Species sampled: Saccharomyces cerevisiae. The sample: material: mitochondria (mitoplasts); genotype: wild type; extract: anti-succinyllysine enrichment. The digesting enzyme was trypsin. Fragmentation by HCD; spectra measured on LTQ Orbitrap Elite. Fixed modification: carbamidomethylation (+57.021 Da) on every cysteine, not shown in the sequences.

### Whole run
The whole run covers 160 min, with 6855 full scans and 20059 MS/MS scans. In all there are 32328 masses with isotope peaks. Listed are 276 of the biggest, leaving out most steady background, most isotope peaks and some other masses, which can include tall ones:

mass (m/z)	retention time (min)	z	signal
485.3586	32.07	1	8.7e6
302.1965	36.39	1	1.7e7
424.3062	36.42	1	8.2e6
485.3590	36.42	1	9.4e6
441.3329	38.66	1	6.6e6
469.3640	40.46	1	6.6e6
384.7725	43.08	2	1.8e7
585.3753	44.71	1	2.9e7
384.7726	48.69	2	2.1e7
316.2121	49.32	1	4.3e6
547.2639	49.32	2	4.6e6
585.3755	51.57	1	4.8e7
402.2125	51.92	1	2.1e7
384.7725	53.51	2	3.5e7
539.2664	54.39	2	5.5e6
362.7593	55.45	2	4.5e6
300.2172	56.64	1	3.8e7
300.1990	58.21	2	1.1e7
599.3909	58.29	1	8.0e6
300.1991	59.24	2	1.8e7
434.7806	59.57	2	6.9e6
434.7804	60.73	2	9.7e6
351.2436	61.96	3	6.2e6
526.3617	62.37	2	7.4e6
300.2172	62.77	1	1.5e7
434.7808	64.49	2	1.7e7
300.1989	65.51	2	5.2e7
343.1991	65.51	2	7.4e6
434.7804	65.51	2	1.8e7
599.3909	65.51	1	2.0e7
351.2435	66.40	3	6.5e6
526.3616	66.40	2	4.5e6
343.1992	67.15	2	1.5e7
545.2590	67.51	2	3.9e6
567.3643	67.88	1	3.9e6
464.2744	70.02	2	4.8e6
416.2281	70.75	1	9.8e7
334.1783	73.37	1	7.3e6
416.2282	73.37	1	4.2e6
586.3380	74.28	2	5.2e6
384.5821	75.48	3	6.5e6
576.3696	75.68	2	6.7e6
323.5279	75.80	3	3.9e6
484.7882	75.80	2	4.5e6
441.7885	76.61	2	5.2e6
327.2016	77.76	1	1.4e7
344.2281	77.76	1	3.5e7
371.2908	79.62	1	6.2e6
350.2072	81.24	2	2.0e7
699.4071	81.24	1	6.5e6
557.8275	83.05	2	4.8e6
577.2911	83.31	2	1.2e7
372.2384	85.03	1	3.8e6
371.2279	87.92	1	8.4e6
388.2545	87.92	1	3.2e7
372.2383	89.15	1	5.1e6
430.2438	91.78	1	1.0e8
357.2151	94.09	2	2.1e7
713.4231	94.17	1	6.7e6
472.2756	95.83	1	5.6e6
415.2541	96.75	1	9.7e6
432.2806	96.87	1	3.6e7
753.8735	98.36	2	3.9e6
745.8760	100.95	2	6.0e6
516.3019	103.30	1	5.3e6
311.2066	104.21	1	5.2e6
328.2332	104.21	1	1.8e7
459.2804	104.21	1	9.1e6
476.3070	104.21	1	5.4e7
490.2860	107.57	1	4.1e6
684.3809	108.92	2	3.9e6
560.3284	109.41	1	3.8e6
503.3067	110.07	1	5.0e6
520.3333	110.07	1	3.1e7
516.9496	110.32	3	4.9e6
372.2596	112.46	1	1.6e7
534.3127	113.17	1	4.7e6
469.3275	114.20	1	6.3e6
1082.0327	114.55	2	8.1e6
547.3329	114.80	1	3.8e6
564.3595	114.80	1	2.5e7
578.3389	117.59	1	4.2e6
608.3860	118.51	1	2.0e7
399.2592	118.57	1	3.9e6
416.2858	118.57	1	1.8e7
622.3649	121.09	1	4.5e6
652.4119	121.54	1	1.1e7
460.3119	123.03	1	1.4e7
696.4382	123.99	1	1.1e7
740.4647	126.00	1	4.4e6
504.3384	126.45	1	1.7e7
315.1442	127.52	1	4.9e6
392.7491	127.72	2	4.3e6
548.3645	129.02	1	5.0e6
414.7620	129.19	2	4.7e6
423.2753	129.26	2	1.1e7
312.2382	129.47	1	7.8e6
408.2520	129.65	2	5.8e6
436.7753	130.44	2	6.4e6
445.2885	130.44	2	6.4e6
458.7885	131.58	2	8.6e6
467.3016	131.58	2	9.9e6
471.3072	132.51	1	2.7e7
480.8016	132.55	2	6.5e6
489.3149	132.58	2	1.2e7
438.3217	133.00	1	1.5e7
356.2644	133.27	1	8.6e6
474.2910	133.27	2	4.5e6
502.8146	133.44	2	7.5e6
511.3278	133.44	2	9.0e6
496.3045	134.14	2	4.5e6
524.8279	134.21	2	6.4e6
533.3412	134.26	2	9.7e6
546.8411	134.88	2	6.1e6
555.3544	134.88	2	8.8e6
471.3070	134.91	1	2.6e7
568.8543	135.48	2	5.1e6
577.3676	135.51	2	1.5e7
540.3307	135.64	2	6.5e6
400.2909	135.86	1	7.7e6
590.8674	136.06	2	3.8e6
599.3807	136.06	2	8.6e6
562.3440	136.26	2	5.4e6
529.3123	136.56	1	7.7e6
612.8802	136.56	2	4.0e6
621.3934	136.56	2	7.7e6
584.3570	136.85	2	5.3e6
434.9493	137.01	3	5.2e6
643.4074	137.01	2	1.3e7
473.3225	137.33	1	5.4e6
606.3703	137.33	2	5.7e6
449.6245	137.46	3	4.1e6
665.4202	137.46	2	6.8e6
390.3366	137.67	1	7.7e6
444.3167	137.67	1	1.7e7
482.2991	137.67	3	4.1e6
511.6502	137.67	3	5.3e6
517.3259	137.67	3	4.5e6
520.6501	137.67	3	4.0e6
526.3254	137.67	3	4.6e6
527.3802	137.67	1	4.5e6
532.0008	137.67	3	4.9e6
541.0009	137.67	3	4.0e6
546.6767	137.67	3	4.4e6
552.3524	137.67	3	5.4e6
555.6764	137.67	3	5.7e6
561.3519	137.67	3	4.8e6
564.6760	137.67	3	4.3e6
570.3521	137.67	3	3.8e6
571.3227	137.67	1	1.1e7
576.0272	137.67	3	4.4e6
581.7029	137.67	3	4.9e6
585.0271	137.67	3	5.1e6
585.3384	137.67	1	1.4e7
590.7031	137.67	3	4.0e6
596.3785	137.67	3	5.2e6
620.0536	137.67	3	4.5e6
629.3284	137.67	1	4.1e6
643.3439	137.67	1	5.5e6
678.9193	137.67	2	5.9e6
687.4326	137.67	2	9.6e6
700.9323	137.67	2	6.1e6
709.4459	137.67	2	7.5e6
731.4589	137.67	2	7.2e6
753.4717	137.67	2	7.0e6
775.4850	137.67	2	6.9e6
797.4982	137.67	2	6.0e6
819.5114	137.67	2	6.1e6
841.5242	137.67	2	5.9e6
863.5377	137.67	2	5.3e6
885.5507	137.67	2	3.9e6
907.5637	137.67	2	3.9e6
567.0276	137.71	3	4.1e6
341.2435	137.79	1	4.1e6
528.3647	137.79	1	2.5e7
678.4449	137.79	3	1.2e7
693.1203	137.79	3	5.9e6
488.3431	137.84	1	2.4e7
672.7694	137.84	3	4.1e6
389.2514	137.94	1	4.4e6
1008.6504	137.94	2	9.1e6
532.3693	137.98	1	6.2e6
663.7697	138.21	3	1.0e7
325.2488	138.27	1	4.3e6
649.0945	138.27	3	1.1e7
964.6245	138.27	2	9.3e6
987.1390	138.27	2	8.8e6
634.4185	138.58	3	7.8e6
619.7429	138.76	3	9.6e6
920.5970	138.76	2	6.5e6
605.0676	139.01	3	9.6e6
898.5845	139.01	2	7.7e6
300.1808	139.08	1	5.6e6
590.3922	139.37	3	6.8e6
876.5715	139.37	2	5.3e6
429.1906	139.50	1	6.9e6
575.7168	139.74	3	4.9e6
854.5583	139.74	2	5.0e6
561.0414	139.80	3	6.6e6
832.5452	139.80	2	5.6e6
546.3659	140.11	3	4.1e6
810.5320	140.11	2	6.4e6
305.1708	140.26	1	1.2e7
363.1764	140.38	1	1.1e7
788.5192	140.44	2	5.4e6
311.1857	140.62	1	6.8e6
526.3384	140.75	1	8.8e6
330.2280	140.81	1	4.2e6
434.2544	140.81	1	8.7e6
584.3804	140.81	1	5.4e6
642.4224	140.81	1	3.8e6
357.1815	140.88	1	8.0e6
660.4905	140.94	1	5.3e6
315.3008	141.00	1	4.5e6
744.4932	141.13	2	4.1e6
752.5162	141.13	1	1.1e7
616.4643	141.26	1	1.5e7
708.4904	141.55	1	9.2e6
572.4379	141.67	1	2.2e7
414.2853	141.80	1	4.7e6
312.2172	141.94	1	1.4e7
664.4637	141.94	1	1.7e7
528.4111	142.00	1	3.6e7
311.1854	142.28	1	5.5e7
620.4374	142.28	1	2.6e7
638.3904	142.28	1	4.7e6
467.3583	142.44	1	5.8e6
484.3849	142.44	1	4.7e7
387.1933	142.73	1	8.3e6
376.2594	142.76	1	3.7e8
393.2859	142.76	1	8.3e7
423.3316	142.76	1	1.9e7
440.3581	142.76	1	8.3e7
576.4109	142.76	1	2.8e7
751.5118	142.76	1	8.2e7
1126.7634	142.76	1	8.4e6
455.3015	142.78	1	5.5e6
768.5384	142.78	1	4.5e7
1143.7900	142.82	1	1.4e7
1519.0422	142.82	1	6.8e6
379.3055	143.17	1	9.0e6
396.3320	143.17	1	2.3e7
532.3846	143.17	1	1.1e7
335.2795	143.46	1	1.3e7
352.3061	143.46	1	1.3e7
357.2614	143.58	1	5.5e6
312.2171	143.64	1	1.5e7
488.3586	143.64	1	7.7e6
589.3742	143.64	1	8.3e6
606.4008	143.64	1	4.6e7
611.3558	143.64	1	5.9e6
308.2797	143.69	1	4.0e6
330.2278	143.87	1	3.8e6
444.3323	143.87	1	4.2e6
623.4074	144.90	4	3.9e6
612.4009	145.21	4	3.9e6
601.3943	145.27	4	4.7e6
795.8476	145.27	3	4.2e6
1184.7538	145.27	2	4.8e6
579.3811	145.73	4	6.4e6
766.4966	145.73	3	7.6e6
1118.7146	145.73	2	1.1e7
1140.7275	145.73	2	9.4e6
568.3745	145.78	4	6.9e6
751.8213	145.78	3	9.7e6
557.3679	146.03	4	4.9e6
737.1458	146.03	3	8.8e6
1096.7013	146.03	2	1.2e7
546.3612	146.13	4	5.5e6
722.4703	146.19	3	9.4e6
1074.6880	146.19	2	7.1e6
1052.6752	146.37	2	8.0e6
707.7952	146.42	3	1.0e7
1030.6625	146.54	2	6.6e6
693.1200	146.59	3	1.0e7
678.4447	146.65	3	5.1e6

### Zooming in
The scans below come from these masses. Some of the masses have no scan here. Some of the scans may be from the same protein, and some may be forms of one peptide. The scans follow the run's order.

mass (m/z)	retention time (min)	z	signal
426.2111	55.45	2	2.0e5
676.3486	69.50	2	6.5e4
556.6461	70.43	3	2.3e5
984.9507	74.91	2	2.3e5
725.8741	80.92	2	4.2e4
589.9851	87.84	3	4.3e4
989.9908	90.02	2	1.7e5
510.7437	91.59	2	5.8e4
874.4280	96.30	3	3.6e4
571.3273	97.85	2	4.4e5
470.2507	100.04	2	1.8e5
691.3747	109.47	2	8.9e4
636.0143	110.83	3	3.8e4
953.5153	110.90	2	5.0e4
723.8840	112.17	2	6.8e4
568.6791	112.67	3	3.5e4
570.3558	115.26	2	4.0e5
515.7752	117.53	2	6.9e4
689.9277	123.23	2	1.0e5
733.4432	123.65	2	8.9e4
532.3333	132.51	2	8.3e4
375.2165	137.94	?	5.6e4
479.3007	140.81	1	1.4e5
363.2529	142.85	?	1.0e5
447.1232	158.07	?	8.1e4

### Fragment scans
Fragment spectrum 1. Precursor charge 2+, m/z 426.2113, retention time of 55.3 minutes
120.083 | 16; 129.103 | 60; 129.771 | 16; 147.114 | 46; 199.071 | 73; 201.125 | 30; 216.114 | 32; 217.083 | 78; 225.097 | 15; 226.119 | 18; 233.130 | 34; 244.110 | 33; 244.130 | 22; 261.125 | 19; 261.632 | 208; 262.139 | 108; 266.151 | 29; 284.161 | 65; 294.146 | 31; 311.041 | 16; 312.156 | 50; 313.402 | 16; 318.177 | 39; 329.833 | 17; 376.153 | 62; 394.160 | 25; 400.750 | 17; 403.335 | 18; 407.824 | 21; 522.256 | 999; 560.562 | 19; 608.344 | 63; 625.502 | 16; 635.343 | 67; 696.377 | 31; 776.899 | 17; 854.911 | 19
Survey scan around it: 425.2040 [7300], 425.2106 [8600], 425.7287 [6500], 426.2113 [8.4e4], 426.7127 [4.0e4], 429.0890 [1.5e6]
Plausible peptides:
1. ESIPYDK (45%)
Protein: Succinate--CoA ligase [ADP-forming] subunit alpha, mitochondrial (LSC1, P53598), if the peptide is right
Interpreted peaks: 129.103 -> y1-H2O; 147.114 -> y1; 199.071 -> b2-H2O; 201.125 -> internal-SI; 217.083 -> b2; 233.130 -> internal-PY-CO; 244.130 -> y2-H2O; 261.125 -> internal-PY; 261.632 -> y4^2; 262.139 -> y2; 312.156 -> b3-H2O; 318.177 -> y5^2; 376.153 -> internal-PYD; 522.256 -> y4; 635.343 -> y5

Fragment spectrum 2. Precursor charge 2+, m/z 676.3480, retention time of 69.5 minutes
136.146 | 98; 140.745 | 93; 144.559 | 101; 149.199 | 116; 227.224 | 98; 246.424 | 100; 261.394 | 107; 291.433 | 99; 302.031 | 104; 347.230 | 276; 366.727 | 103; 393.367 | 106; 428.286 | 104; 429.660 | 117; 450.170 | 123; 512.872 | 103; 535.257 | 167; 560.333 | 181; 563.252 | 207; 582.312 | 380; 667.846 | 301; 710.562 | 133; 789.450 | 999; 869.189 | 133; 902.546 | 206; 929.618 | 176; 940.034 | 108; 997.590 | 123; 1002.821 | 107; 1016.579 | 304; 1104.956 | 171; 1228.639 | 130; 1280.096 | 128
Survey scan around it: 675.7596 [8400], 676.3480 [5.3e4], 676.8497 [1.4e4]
Plausible peptides:
1. TSM(+15.99)NISQNITVK (90%)
Protein: Large ribosomal subunit protein uL6m (MRPL6, P32904)
Interpreted peaks: 347.230 -> y3; 450.170 -> b4; 535.257 -> a5; 563.252 -> b5; 582.312 -> y10^2; 789.450 -> y7; 1016.579 -> y9

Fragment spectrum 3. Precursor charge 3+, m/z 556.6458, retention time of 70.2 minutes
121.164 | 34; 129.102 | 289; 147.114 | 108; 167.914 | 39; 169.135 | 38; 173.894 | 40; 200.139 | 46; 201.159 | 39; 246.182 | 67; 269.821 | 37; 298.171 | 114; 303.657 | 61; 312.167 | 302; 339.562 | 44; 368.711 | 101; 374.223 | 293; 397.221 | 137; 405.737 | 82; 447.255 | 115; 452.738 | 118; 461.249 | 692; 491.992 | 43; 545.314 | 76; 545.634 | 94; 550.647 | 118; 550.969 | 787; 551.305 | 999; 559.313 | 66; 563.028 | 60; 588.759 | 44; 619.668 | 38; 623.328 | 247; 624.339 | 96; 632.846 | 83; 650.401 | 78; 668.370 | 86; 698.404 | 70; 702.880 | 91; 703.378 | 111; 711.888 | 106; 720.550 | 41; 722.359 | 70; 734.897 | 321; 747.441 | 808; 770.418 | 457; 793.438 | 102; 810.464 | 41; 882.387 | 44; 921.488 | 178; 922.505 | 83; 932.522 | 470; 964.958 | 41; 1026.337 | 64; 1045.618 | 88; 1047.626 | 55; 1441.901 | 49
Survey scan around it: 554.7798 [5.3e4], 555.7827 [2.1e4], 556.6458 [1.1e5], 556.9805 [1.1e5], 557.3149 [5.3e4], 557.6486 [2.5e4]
Plausible peptides:
1. KAGQTHLGQPVFASVK (99%)
Protein: Succinate--CoA ligase [ADP-forming] subunit alpha, mitochondrial (LSC1, P53598)
Interpreted peaks: 129.102 -> y1-H2O; 147.114 -> y1; 200.139 -> b2; 246.182 -> y2; 303.657 -> b6-NH3^2; 312.167 -> b6^2; 368.711 -> b7^2; 374.223 -> y7^2; 397.221 -> b8^2; 452.738 -> b9-NH3^2; 461.249 -> b9^2; 550.647 -> p-H2O^3; 550.969 -> p-NH3^3; 551.305 -> p-NH3^3 iso1; 559.313 -> b11^2; 623.328 -> b6; 624.339 -> b12-NH3^2; 632.846 -> b12^2; 668.370 -> b13^2; 702.880 -> b14-H2O^2; 703.378 -> b14-NH3^2; 711.888 -> b14^2; 734.897 -> y14^2; 747.441 -> y7; 770.418 -> y15^2; 793.438 -> b8; 921.488 -> b9; 932.522 -> y9; 1045.618 -> y10

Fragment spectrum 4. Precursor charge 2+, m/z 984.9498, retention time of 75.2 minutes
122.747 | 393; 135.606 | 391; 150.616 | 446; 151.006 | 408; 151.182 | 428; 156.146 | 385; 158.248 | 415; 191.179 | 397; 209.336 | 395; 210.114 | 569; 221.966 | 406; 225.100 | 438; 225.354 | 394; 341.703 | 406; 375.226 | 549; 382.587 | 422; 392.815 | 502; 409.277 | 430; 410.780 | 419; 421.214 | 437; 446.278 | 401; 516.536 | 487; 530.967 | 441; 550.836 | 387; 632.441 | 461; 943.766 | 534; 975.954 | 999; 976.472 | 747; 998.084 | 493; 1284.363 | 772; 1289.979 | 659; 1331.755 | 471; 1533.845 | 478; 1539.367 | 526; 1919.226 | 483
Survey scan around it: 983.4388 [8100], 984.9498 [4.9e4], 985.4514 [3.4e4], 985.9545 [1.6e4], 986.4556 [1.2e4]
Plausible peptides: unidentified

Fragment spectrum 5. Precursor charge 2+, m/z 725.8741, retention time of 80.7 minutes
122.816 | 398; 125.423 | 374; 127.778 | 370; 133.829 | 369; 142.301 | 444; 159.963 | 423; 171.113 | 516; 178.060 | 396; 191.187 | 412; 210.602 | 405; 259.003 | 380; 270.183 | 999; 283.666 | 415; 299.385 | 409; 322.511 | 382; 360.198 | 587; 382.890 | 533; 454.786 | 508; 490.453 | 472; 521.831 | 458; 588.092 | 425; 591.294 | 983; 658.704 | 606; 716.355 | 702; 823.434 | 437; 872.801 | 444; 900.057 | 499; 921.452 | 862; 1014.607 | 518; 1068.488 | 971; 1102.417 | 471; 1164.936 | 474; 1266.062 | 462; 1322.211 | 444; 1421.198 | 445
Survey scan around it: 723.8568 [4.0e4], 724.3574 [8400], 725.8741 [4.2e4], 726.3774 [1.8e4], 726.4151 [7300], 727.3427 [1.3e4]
Plausible peptides:
1. AVVLM(+15.99)GK(+100.02)NTM(+15.99)VR (90%)
Protein: Large ribosomal subunit protein uL10 (RPP0, P05317)
Interpreted peaks: 171.113 -> b2; 270.183 -> b3; 360.198 -> internal-VLM(+15.99); 591.294 -> y9^2; 921.452 -> y7; 1068.488 -> y8

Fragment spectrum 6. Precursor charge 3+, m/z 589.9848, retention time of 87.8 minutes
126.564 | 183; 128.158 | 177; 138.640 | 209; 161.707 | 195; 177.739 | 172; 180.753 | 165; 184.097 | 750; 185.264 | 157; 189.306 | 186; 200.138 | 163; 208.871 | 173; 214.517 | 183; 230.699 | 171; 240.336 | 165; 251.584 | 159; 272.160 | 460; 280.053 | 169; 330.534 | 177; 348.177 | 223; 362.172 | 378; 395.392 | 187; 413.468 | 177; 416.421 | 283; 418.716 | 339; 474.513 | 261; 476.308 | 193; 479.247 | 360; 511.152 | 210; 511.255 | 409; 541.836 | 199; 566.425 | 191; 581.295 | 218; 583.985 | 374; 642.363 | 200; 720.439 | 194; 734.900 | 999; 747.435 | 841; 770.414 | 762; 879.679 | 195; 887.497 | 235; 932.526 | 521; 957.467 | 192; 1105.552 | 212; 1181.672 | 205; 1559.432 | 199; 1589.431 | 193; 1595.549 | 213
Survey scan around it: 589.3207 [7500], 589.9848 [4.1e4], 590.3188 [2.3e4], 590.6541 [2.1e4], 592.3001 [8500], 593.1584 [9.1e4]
Against scan 3, this peptide measures about 100.02 Da heavier. Recurring here: that scan's y7, y9, y14^2 and y15^2. Moved by the same mass, divided by the ion's charge: that scan's b6^2 to 362.172, b7^2 to 418.716, b9^2 to 511.255.
Plausible peptides:
1. K(+100.02)AGQTHLGQPVFASVK (90%)
Protein: Succinate--CoA ligase [ADP-forming] subunit alpha, mitochondrial (LSC1, P53598)
Interpreted peaks: 272.160 -> a2; 362.172 -> b6^2; 418.716 -> b7^2; 511.255 -> b9^2; 583.985 -> p-H2O^3; 642.363 -> y12^2; 734.900 -> y14^2; 747.435 -> y7; 770.414 -> y15^2; 932.526 -> y9

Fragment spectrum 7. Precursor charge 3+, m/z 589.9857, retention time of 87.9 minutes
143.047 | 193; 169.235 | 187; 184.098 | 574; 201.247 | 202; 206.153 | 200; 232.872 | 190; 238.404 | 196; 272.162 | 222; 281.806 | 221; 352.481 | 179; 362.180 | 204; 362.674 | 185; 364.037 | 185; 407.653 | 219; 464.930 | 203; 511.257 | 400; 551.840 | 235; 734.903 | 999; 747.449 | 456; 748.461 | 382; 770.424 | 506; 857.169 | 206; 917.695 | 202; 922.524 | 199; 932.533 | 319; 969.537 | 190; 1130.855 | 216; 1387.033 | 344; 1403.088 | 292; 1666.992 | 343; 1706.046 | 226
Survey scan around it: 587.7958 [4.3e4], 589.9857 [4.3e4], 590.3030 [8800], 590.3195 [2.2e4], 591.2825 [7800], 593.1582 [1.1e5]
The same precursor as scan 6 and at about the same time. Recurring here: that scan's b6^2, b9^2, y7, y9, y14^2 and y15^2.
Plausible peptides:
1. K(+100.02)AGQTHLGQPVFASVK (90%)
Protein: Succinate--CoA ligase [ADP-forming] subunit alpha, mitochondrial (LSC1, P53598)
Interpreted peaks: 272.162 -> a2; 362.180 -> b6^2; 511.257 -> b9^2; 734.903 -> y14^2; 747.449 -> y7; 770.424 -> y15^2; 932.533 -> y9

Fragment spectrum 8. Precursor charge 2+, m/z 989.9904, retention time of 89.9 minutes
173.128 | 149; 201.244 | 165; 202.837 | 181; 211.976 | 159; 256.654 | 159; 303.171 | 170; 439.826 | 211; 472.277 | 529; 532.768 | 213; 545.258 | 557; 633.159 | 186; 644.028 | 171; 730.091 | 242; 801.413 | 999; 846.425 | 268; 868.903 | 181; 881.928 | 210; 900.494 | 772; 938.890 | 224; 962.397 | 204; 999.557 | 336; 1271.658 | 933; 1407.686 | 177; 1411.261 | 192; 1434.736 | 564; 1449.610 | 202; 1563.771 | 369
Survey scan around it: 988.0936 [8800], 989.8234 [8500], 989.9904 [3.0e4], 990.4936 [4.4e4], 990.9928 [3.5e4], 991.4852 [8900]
Plausible peptides:
1. SISQEYGTNVVGGTNPK(+100.02)K (30%)
2. SISQEYGTNVVGGTNPKK(+100.02) (10%)
Too few site-determining ions to place the modification firmly.
Protein: Succinate--CoA ligase [ADP-forming] subunit alpha, mitochondrial (LSC1, P53598), if the peptide is right
Interpreted peaks, assuming the first: 173.128 -> a2; 472.277 -> y3; 545.258 -> b5; 801.413 -> y7; 846.425 -> y15^2; 900.494 -> y8; 999.557 -> y9; 1271.658 -> y12; 1434.736 -> y13; 1563.771 -> y14

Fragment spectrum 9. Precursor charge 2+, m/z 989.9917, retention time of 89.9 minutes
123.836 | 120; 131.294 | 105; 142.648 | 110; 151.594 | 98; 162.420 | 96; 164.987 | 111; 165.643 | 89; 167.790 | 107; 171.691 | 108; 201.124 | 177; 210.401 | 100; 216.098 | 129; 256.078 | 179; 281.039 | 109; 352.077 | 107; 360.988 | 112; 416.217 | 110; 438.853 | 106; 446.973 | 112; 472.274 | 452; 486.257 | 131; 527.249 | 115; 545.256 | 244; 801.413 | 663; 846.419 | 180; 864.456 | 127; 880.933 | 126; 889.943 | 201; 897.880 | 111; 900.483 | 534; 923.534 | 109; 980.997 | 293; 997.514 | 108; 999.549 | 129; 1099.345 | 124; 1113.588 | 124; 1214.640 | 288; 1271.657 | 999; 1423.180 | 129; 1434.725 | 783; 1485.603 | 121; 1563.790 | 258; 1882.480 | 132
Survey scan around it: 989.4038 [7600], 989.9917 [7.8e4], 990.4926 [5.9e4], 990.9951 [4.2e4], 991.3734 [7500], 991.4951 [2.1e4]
Plausible peptides:
1. SISQEYGTNVVGGTNPK(+100.02)K (75%)
2. SISQEYGTNVVGGTNPKK(+100.02) (15%)
Too few site-determining ions to place the modification firmly.
Protein: Succinate--CoA ligase [ADP-forming] subunit alpha, mitochondrial (LSC1, P53598)
Interpreted peaks, assuming the first: 201.124 -> b2; 216.098 -> internal-SQ; 416.217 -> b4; 472.274 -> y3; 527.249 -> b5-H2O; 545.256 -> b5; 801.413 -> y7; 846.419 -> y15^2; 880.933 -> y16-H2O^2; 889.943 -> y16^2; 900.483 -> y8; 980.997 -> p-H2O^2; 999.549 -> y9; 1113.588 -> y10; 1214.640 -> y11; 1271.657 -> y12; 1434.725 -> y13; 1563.790 -> y14

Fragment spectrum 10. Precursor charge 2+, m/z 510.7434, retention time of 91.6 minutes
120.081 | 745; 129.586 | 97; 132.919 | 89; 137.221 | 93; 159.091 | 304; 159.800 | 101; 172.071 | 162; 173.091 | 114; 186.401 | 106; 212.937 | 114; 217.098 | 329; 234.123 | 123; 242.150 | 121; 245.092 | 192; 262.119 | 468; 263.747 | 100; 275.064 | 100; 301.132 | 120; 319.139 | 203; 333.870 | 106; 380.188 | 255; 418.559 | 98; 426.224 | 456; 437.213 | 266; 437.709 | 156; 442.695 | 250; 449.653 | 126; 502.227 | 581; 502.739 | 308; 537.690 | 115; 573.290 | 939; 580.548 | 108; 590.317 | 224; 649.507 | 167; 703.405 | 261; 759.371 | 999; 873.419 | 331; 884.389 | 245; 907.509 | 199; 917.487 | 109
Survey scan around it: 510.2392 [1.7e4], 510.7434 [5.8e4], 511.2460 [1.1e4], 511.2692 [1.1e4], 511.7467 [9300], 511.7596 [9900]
Plausible peptides:
1. FNWFNHR (70%)
Protein: Mitochondrial import protein 1 (MIM1, Q08176), if the peptide is right
Interpreted peaks: 120.081 -> imm. F; 159.091 -> imm. W; 234.123 -> a2; 245.092 -> b2-NH3; 262.119 -> b2; 301.132 -> internal-NW; 380.188 -> y5^2; 426.224 -> y3; 437.213 -> y6^2; 502.227 -> p-NH3^2; 573.290 -> y4; 759.371 -> y5; 873.419 -> y6

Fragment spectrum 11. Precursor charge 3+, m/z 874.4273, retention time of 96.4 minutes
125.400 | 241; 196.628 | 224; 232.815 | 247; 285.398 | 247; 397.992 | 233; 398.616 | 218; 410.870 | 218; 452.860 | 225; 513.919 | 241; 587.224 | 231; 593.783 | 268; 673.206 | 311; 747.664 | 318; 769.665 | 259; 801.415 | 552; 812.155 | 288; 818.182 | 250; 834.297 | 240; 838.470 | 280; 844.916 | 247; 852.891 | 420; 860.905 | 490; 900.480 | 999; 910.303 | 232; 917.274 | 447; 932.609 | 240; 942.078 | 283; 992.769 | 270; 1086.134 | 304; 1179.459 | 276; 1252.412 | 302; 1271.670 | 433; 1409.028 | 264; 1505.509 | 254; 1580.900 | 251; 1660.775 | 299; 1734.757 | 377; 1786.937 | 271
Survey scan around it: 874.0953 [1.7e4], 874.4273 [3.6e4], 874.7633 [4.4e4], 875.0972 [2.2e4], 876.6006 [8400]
Plausible peptides:
1. QGTFHASISQEYGTNVVGGTNPK(+100.02)K selected as M+1 (25%)
2. QGTFHASISQEYGTNVVGGTNPKK(+100.02) selected as M+1 (15%)
Too few site-determining ions to place the modification firmly.
Protein: Succinate--CoA ligase [ADP-forming] subunit alpha, mitochondrial (LSC1, P53598), if the peptide is right
Interpreted peaks, assuming the first: 593.783 -> b11^2; 801.415 -> y7; 860.905 -> b16^2; 900.480 -> y8; 1271.670 -> y12

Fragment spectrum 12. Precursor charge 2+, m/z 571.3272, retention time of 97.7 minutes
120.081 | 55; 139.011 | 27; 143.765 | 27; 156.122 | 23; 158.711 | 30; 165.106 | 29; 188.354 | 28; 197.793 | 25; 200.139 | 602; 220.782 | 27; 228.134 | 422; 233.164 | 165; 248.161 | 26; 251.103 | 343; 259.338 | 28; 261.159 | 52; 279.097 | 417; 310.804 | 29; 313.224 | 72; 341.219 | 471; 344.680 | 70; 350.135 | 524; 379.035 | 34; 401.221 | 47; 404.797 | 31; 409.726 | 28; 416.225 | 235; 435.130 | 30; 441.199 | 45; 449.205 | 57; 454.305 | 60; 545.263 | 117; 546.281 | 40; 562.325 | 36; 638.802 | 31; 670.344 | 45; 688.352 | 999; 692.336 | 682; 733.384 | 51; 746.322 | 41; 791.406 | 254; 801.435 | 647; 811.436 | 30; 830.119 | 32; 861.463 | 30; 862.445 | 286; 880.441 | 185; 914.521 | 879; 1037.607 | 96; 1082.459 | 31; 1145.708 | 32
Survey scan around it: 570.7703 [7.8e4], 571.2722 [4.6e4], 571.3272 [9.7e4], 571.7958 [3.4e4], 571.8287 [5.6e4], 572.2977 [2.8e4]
Plausible peptides:
1. NLLLPK(+100.02)DTK (80%)
2. NLLLPKDTK(+100.02) (15%)
Too few site-determining ions to place the modification firmly.
Protein: Succinate--CoA ligase [ADP-forming] subunit alpha, mitochondrial (LSC1, P53598)
Interpreted peaks, assuming the first: 200.139 -> a2; 228.134 -> b2; 248.161 -> y2; 313.224 -> a3; 341.219 -> b3; 344.680 -> y5^2; 401.221 -> y6^2; 441.199 -> internal-PK(+100.02)D; 454.305 -> b4; 562.325 -> p-H2O^2; 670.344 -> y5-H2O; 688.352 -> y5; 801.435 -> y6; 914.521 -> y7

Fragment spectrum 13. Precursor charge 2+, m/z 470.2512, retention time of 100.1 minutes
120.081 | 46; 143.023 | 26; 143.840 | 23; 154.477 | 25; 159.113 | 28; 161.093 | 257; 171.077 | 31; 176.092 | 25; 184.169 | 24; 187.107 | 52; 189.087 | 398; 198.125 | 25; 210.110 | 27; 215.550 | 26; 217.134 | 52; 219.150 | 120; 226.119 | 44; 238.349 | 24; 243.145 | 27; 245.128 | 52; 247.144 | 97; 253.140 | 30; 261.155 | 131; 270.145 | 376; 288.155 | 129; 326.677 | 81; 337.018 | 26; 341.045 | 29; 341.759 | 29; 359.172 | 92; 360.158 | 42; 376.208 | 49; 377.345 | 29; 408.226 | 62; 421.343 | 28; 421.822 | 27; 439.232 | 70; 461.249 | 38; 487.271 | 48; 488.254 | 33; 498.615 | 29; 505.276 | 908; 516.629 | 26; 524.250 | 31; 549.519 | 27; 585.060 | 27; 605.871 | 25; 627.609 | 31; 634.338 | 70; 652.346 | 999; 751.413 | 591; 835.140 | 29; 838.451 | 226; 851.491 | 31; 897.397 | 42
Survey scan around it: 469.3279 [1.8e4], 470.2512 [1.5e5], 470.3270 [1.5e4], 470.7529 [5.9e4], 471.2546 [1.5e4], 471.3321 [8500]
Plausible peptides:
1. TSVMIFNK (95%)
Protein: Sister chromatid cohesion protein PDS5 (PDS5, Q04264)
Interpreted peaks: 120.081 -> imm. F; 159.113 -> internal-SV-CO; 161.093 -> a2; 171.077 -> b2-H2O; 187.107 -> internal-SV; 189.087 -> b2; 243.145 -> y2-H2O; 261.155 -> y2; 270.145 -> b3-H2O; 288.155 -> b3; 326.677 -> y5^2; 376.208 -> y6^2; 408.226 -> y3; 461.249 -> p-H2O^2; 652.346 -> y5; 751.413 -> y6; 838.451 -> y7

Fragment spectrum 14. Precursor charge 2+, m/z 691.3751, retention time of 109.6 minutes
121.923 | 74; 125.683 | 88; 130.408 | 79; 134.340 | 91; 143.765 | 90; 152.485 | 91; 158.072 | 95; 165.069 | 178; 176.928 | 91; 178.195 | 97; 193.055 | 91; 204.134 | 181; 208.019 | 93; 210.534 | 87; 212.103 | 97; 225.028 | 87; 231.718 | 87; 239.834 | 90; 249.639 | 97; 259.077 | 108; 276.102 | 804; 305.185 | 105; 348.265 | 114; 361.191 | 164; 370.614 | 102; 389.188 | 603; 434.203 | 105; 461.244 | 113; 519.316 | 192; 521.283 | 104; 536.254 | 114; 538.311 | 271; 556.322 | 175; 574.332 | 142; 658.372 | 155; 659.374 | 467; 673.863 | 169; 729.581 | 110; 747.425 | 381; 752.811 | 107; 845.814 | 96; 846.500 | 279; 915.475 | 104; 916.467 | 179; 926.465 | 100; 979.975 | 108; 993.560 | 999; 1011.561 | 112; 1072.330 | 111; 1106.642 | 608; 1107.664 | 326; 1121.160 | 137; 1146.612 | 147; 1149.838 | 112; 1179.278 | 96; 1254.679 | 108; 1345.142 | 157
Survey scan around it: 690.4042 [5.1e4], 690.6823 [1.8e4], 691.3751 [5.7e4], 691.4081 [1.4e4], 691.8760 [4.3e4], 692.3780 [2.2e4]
Plausible peptides:
1. M(+15.99)QIFVK(+100.02)TLTGK (99%)
Protein: Ubiquitin-ribosomal protein eL40A fusion protein (RPL40A, P0CH08) (or a close relative)
Interpreted peaks: 204.134 -> y2; 212.103 -> b2-CH4SO; 259.077 -> b2-NH3; 276.102 -> b2; 305.185 -> y3; 361.191 -> a3; 389.188 -> b3; 519.316 -> y5; 536.254 -> b4; 659.374 -> p-CH4SO^2; 747.425 -> y6; 846.500 -> y7; 993.560 -> y8; 1106.642 -> y9

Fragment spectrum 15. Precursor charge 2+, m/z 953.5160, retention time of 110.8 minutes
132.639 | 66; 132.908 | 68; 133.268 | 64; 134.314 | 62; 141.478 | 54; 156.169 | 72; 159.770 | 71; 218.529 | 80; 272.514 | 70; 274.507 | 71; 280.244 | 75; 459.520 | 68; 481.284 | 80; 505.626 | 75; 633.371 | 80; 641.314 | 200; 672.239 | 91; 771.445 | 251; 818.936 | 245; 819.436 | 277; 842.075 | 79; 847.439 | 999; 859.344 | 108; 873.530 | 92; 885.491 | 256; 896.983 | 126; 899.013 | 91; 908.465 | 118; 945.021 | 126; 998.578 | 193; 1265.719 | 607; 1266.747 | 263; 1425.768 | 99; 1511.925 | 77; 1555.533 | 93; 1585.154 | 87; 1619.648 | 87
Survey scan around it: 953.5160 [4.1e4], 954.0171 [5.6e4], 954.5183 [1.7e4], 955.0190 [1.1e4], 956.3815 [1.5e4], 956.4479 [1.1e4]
Plausible peptides:
1. LVGPNCPGIINPATK(+100.02)VR (99%)
Protein: Succinate--CoA ligase [ADP-forming] subunit alpha, mitochondrial (LSC1, P53598)
Interpreted peaks: 481.284 -> b5; 633.371 -> y11^2; 641.314 -> b6; 771.445 -> y6; 818.936 -> y14^2; 819.436 -> y14^2 iso1; 847.439 -> y15^2; 885.491 -> y7; 896.983 -> y16^2; 908.465 -> b9; 945.021 -> p-NH3^2; 998.578 -> y8; 1265.719 -> y11; 1425.768 -> y12

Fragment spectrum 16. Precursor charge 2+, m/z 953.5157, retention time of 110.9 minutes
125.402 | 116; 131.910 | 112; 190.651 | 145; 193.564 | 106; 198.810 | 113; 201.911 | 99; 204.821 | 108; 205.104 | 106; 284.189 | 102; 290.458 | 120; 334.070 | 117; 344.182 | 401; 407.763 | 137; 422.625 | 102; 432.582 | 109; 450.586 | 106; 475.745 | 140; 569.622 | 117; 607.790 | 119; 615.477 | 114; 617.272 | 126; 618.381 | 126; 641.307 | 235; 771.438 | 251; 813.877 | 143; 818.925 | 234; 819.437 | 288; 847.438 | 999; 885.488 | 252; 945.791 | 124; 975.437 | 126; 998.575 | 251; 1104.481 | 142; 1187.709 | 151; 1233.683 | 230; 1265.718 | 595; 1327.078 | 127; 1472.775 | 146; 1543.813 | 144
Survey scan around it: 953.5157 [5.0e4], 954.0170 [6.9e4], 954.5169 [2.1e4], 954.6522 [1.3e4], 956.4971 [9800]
The same precursor as scan 15 and at about the same time. Recurring here: scan 15's b6, y6, y7, y8, y11, y14^2 and y15^2.
Plausible peptides:
1. LVGPNCPGIINPATK(+100.02)VR (90%)
Protein: Succinate--CoA ligase [ADP-forming] subunit alpha, mitochondrial (LSC1, P53598)
Interpreted peaks: 641.307 -> b6; 771.438 -> y6; 818.925 -> y14^2; 847.438 -> y15^2; 885.488 -> y7; 998.575 -> y8; 1265.718 -> y11

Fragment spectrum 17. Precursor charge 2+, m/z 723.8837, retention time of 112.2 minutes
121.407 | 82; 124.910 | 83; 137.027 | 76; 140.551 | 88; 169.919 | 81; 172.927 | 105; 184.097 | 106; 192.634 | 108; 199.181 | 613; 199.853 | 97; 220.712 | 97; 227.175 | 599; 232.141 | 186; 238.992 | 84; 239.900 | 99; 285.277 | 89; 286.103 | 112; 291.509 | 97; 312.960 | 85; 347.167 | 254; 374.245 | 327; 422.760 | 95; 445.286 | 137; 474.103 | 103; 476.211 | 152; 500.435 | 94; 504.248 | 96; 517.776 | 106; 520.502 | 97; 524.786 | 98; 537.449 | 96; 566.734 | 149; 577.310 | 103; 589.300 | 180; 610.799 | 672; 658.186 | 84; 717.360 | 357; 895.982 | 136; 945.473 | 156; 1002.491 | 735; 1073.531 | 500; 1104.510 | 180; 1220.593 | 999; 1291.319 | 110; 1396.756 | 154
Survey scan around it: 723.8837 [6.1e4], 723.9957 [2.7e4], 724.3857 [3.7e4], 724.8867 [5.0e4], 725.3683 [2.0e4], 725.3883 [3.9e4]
Plausible peptides:
1. LIFAGK(+100.02)QLEDGR (99%)
Protein: Ubiquitin-ribosomal protein eL40A fusion protein (RPL40A, P0CH08) (or a close relative)
Interpreted peaks: 199.181 -> a2; 227.175 -> b2; 232.141 -> y2; 347.167 -> y3; 374.245 -> b3; 445.286 -> b4; 476.211 -> y4; 504.248 -> internal-FAGK(+100.02); 589.300 -> y5; 610.799 -> y10^2; 717.360 -> y6; 945.473 -> y7; 1002.491 -> y8; 1073.531 -> y9; 1220.593 -> y10

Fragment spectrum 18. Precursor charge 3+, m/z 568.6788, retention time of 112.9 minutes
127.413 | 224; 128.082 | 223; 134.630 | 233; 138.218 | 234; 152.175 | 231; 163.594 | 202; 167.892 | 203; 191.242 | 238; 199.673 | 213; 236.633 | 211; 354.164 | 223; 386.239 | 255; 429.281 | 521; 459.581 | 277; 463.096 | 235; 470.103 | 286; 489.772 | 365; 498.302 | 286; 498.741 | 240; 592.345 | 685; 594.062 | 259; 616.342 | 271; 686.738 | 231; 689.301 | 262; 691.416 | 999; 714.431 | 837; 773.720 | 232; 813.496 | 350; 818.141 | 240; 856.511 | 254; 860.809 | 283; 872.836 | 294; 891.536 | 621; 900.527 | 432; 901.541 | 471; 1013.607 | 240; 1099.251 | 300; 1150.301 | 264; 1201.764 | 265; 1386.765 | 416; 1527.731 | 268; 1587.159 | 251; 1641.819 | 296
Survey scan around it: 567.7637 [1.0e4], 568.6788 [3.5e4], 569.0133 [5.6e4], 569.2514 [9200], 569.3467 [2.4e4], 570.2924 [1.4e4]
Plausible peptides:
1. SLRPLFVSIVYPGKK (90%)
Protein: Glycerol-3-phosphate O-acyltransferase 2 (GPT2, P36148)
Interpreted peaks: 429.281 -> y4; 498.302 -> b9-H2O^2; 592.345 -> y5; 691.416 -> y6; 714.431 -> b6; 813.496 -> b7; 891.536 -> y8; 900.527 -> b8; 1013.607 -> b9

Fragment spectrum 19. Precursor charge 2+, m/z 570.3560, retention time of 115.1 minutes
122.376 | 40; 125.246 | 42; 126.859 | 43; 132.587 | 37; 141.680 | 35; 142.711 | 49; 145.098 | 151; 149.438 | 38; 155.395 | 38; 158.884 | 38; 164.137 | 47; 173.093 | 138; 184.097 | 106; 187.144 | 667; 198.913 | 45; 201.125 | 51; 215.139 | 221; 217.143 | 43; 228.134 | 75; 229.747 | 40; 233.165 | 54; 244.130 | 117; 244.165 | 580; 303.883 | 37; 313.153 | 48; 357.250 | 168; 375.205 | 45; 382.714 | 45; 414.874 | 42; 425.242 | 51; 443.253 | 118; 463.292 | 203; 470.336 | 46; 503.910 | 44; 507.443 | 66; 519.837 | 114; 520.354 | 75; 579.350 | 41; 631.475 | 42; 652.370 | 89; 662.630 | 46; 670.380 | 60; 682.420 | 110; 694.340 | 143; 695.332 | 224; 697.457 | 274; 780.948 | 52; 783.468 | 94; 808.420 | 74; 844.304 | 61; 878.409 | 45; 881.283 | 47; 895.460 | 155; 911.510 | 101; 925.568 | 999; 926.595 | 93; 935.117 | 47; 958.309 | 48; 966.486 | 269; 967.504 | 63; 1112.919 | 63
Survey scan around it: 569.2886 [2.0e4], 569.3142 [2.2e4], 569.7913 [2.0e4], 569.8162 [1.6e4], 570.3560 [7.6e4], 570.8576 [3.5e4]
Plausible peptides:
1. TIK(+100.02)NLLLPK (99%)
Protein: Succinate--CoA ligase [ADP-forming] subunit alpha, mitochondrial (LSC1, P53598)
Interpreted peaks: 187.144 -> a2; 215.139 -> b2; 228.134 -> internal-NL; 244.165 -> y2; 357.250 -> y3; 425.242 -> b3-H2O; 443.253 -> b3; 463.292 -> y7^2; 470.336 -> y4; 519.837 -> y8^2; 652.370 -> b5-H2O; 670.380 -> b5; 697.457 -> y6; 783.468 -> b6; 925.568 -> y7

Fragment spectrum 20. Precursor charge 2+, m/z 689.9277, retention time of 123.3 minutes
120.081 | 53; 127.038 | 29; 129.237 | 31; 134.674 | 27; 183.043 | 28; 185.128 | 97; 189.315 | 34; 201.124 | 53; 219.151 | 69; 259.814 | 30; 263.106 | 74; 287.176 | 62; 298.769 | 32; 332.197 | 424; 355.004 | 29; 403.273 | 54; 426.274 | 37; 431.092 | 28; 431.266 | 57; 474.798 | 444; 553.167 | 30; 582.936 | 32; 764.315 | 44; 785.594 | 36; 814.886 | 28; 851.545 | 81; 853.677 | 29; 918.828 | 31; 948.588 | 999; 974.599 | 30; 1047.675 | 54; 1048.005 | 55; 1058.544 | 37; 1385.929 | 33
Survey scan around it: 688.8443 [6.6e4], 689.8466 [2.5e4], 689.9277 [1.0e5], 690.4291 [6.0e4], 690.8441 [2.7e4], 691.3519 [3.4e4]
Plausible peptides:
1. AIFVPPPIAAAAIK (85%)
Protein: Succinate--CoA ligase [ADP-forming] subunit alpha, mitochondrial (LSC1, P53598)
Interpreted peaks: 120.081 -> imm. F; 185.128 -> b2; 332.197 -> b3; 403.273 -> a4; 426.274 -> y9^2; 431.266 -> b4; 474.798 -> y10^2; 948.588 -> y10

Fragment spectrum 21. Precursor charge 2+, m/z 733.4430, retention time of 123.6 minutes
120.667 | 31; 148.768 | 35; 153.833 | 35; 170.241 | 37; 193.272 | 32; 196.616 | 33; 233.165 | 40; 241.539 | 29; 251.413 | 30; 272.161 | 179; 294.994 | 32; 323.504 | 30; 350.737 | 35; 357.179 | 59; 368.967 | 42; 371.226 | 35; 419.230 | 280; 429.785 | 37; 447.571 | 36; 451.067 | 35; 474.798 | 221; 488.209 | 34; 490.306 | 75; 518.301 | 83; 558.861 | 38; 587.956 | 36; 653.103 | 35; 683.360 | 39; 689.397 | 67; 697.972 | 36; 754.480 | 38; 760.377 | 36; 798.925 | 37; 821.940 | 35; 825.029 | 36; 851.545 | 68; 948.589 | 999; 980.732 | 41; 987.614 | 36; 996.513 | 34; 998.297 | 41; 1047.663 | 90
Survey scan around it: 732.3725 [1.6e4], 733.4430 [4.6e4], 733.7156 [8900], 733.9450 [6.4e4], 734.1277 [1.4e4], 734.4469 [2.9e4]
Compared with scan 20, the neutral mass is about 87.03 Da heavier. Shared peaks include that scan's y10 and y10^2. Moved by the same mass: that scan's b2 to 272.161 (b3 here), b3 to 419.230 (b4 here), b4 to 518.301 (b5 here).
Plausible peptides:
1. SAIFVPPPIAAAAIK (90%)
Protein: Succinate--CoA ligase [ADP-forming] subunit alpha, mitochondrial (LSC1, P53598)
Interpreted peaks: 272.161 -> b3; 419.230 -> b4; 474.798 -> y10^2; 490.306 -> a5; 518.301 -> b5; 754.480 -> y8; 851.545 -> y9; 948.589 -> y10; 1047.663 -> y11

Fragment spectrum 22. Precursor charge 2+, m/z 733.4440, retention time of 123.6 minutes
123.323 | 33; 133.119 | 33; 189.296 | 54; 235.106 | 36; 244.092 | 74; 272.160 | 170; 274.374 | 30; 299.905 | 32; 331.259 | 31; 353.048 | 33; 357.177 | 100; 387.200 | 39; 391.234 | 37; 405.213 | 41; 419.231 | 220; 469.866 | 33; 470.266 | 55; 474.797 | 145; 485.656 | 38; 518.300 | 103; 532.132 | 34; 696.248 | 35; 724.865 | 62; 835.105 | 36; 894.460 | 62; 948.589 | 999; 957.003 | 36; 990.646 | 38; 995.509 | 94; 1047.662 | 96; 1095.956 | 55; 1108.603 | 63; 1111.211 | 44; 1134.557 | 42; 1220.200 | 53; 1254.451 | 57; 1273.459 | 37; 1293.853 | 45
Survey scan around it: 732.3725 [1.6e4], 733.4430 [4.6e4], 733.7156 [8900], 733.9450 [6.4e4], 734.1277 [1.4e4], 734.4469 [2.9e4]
Same precursor as scan 21 and at about the same time. Shared peaks include that scan's b3, b4, b5, y10, y10^2 and y11.
Plausible peptides:
1. SAIFVPPPIAAAAIK (60%)
Protein: Succinate--CoA ligase [ADP-forming] subunit alpha, mitochondrial (LSC1, P53598), if the peptide is right
Interpreted peaks: 272.160 -> b3; 391.234 -> a4; 419.231 -> b4; 474.797 -> y10^2; 518.300 -> b5; 948.589 -> y10; 1047.662 -> y11

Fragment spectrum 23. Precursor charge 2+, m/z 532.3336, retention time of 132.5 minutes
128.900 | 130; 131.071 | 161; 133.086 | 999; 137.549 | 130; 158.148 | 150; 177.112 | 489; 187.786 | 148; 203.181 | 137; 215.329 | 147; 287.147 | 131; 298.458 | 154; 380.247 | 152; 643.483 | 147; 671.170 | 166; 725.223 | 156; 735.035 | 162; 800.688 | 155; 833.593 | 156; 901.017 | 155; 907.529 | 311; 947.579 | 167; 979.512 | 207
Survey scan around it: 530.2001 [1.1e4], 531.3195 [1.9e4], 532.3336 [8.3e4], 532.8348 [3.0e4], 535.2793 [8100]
Plausible peptides: not identified

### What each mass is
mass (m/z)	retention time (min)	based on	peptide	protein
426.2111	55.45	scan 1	ESIPYDK (only a guess)	LSC1, if the peptide is right
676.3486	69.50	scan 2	TSM(+15.99)NISQNITVK	MRPL6
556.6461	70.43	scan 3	KAGQTHLGQPVFASVK	LSC1
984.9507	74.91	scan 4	not assigned	-
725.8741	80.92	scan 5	AVVLM(+15.99)GK(+100.02)NTM(+15.99)VR	RPP0
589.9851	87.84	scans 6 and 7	K(+100.02)AGQTHLGQPVFASVK	LSC1
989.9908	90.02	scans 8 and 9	SISQEYGTNVVGGTNPK(+100.02)K (site uncertain)	LSC1
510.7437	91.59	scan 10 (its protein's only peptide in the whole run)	FNWFNHR (uncertain)	MIM1, if the peptide is right (rests on one peptide)
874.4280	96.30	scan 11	QGTFHASISQEYGTNVVGGTNPK(+100.02)K selected as M+1 (only a guess)	LSC1, if the peptide is right
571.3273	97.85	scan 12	NLLLPK(+100.02)DTK (site uncertain)	LSC1
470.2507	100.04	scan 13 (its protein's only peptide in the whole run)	TSVMIFNK	PDS5 (rests on one peptide)
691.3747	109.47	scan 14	M(+15.99)QIFVK(+100.02)TLTGK	RPL40A (or a close relative)
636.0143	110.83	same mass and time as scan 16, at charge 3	LVGPNCPGIINPATK(+100.02)VR	LSC1
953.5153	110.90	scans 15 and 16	LVGPNCPGIINPATK(+100.02)VR	LSC1
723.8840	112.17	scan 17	LIFAGK(+100.02)QLEDGR	RPL40A (or a close relative)
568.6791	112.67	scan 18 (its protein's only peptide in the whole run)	SLRPLFVSIVYPGKK	GPT2 (rests on one peptide)
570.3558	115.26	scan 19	TIK(+100.02)NLLLPK	LSC1
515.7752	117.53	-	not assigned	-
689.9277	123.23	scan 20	AIFVPPPIAAAAIK	LSC1
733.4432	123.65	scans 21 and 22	SAIFVPPPIAAAAIK	LSC1
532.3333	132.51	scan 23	not assigned	-
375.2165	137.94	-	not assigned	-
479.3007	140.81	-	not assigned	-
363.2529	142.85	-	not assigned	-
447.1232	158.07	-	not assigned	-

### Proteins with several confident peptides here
- Scans 3, 6, 7, 9, 12, 15, 16, 19, 20 and 21: 7 peptides of Succinate--CoA ligase [ADP-forming] subunit alpha, mitochondrial (LSC1, P53598). These scans cover residues 27-38, 54-86, 97-111 and 148-164 of its 329 residues. Scans 1, 8, 11 and 22 may belong here too.
- Scans 14 and 17: 2 peptides of Ubiquitin-ribosomal protein eL40A fusion protein (RPL40A, P0CH08). These scans cover residues 1-11 and 43-54 of its 128 residues. Each could also come from a close relative.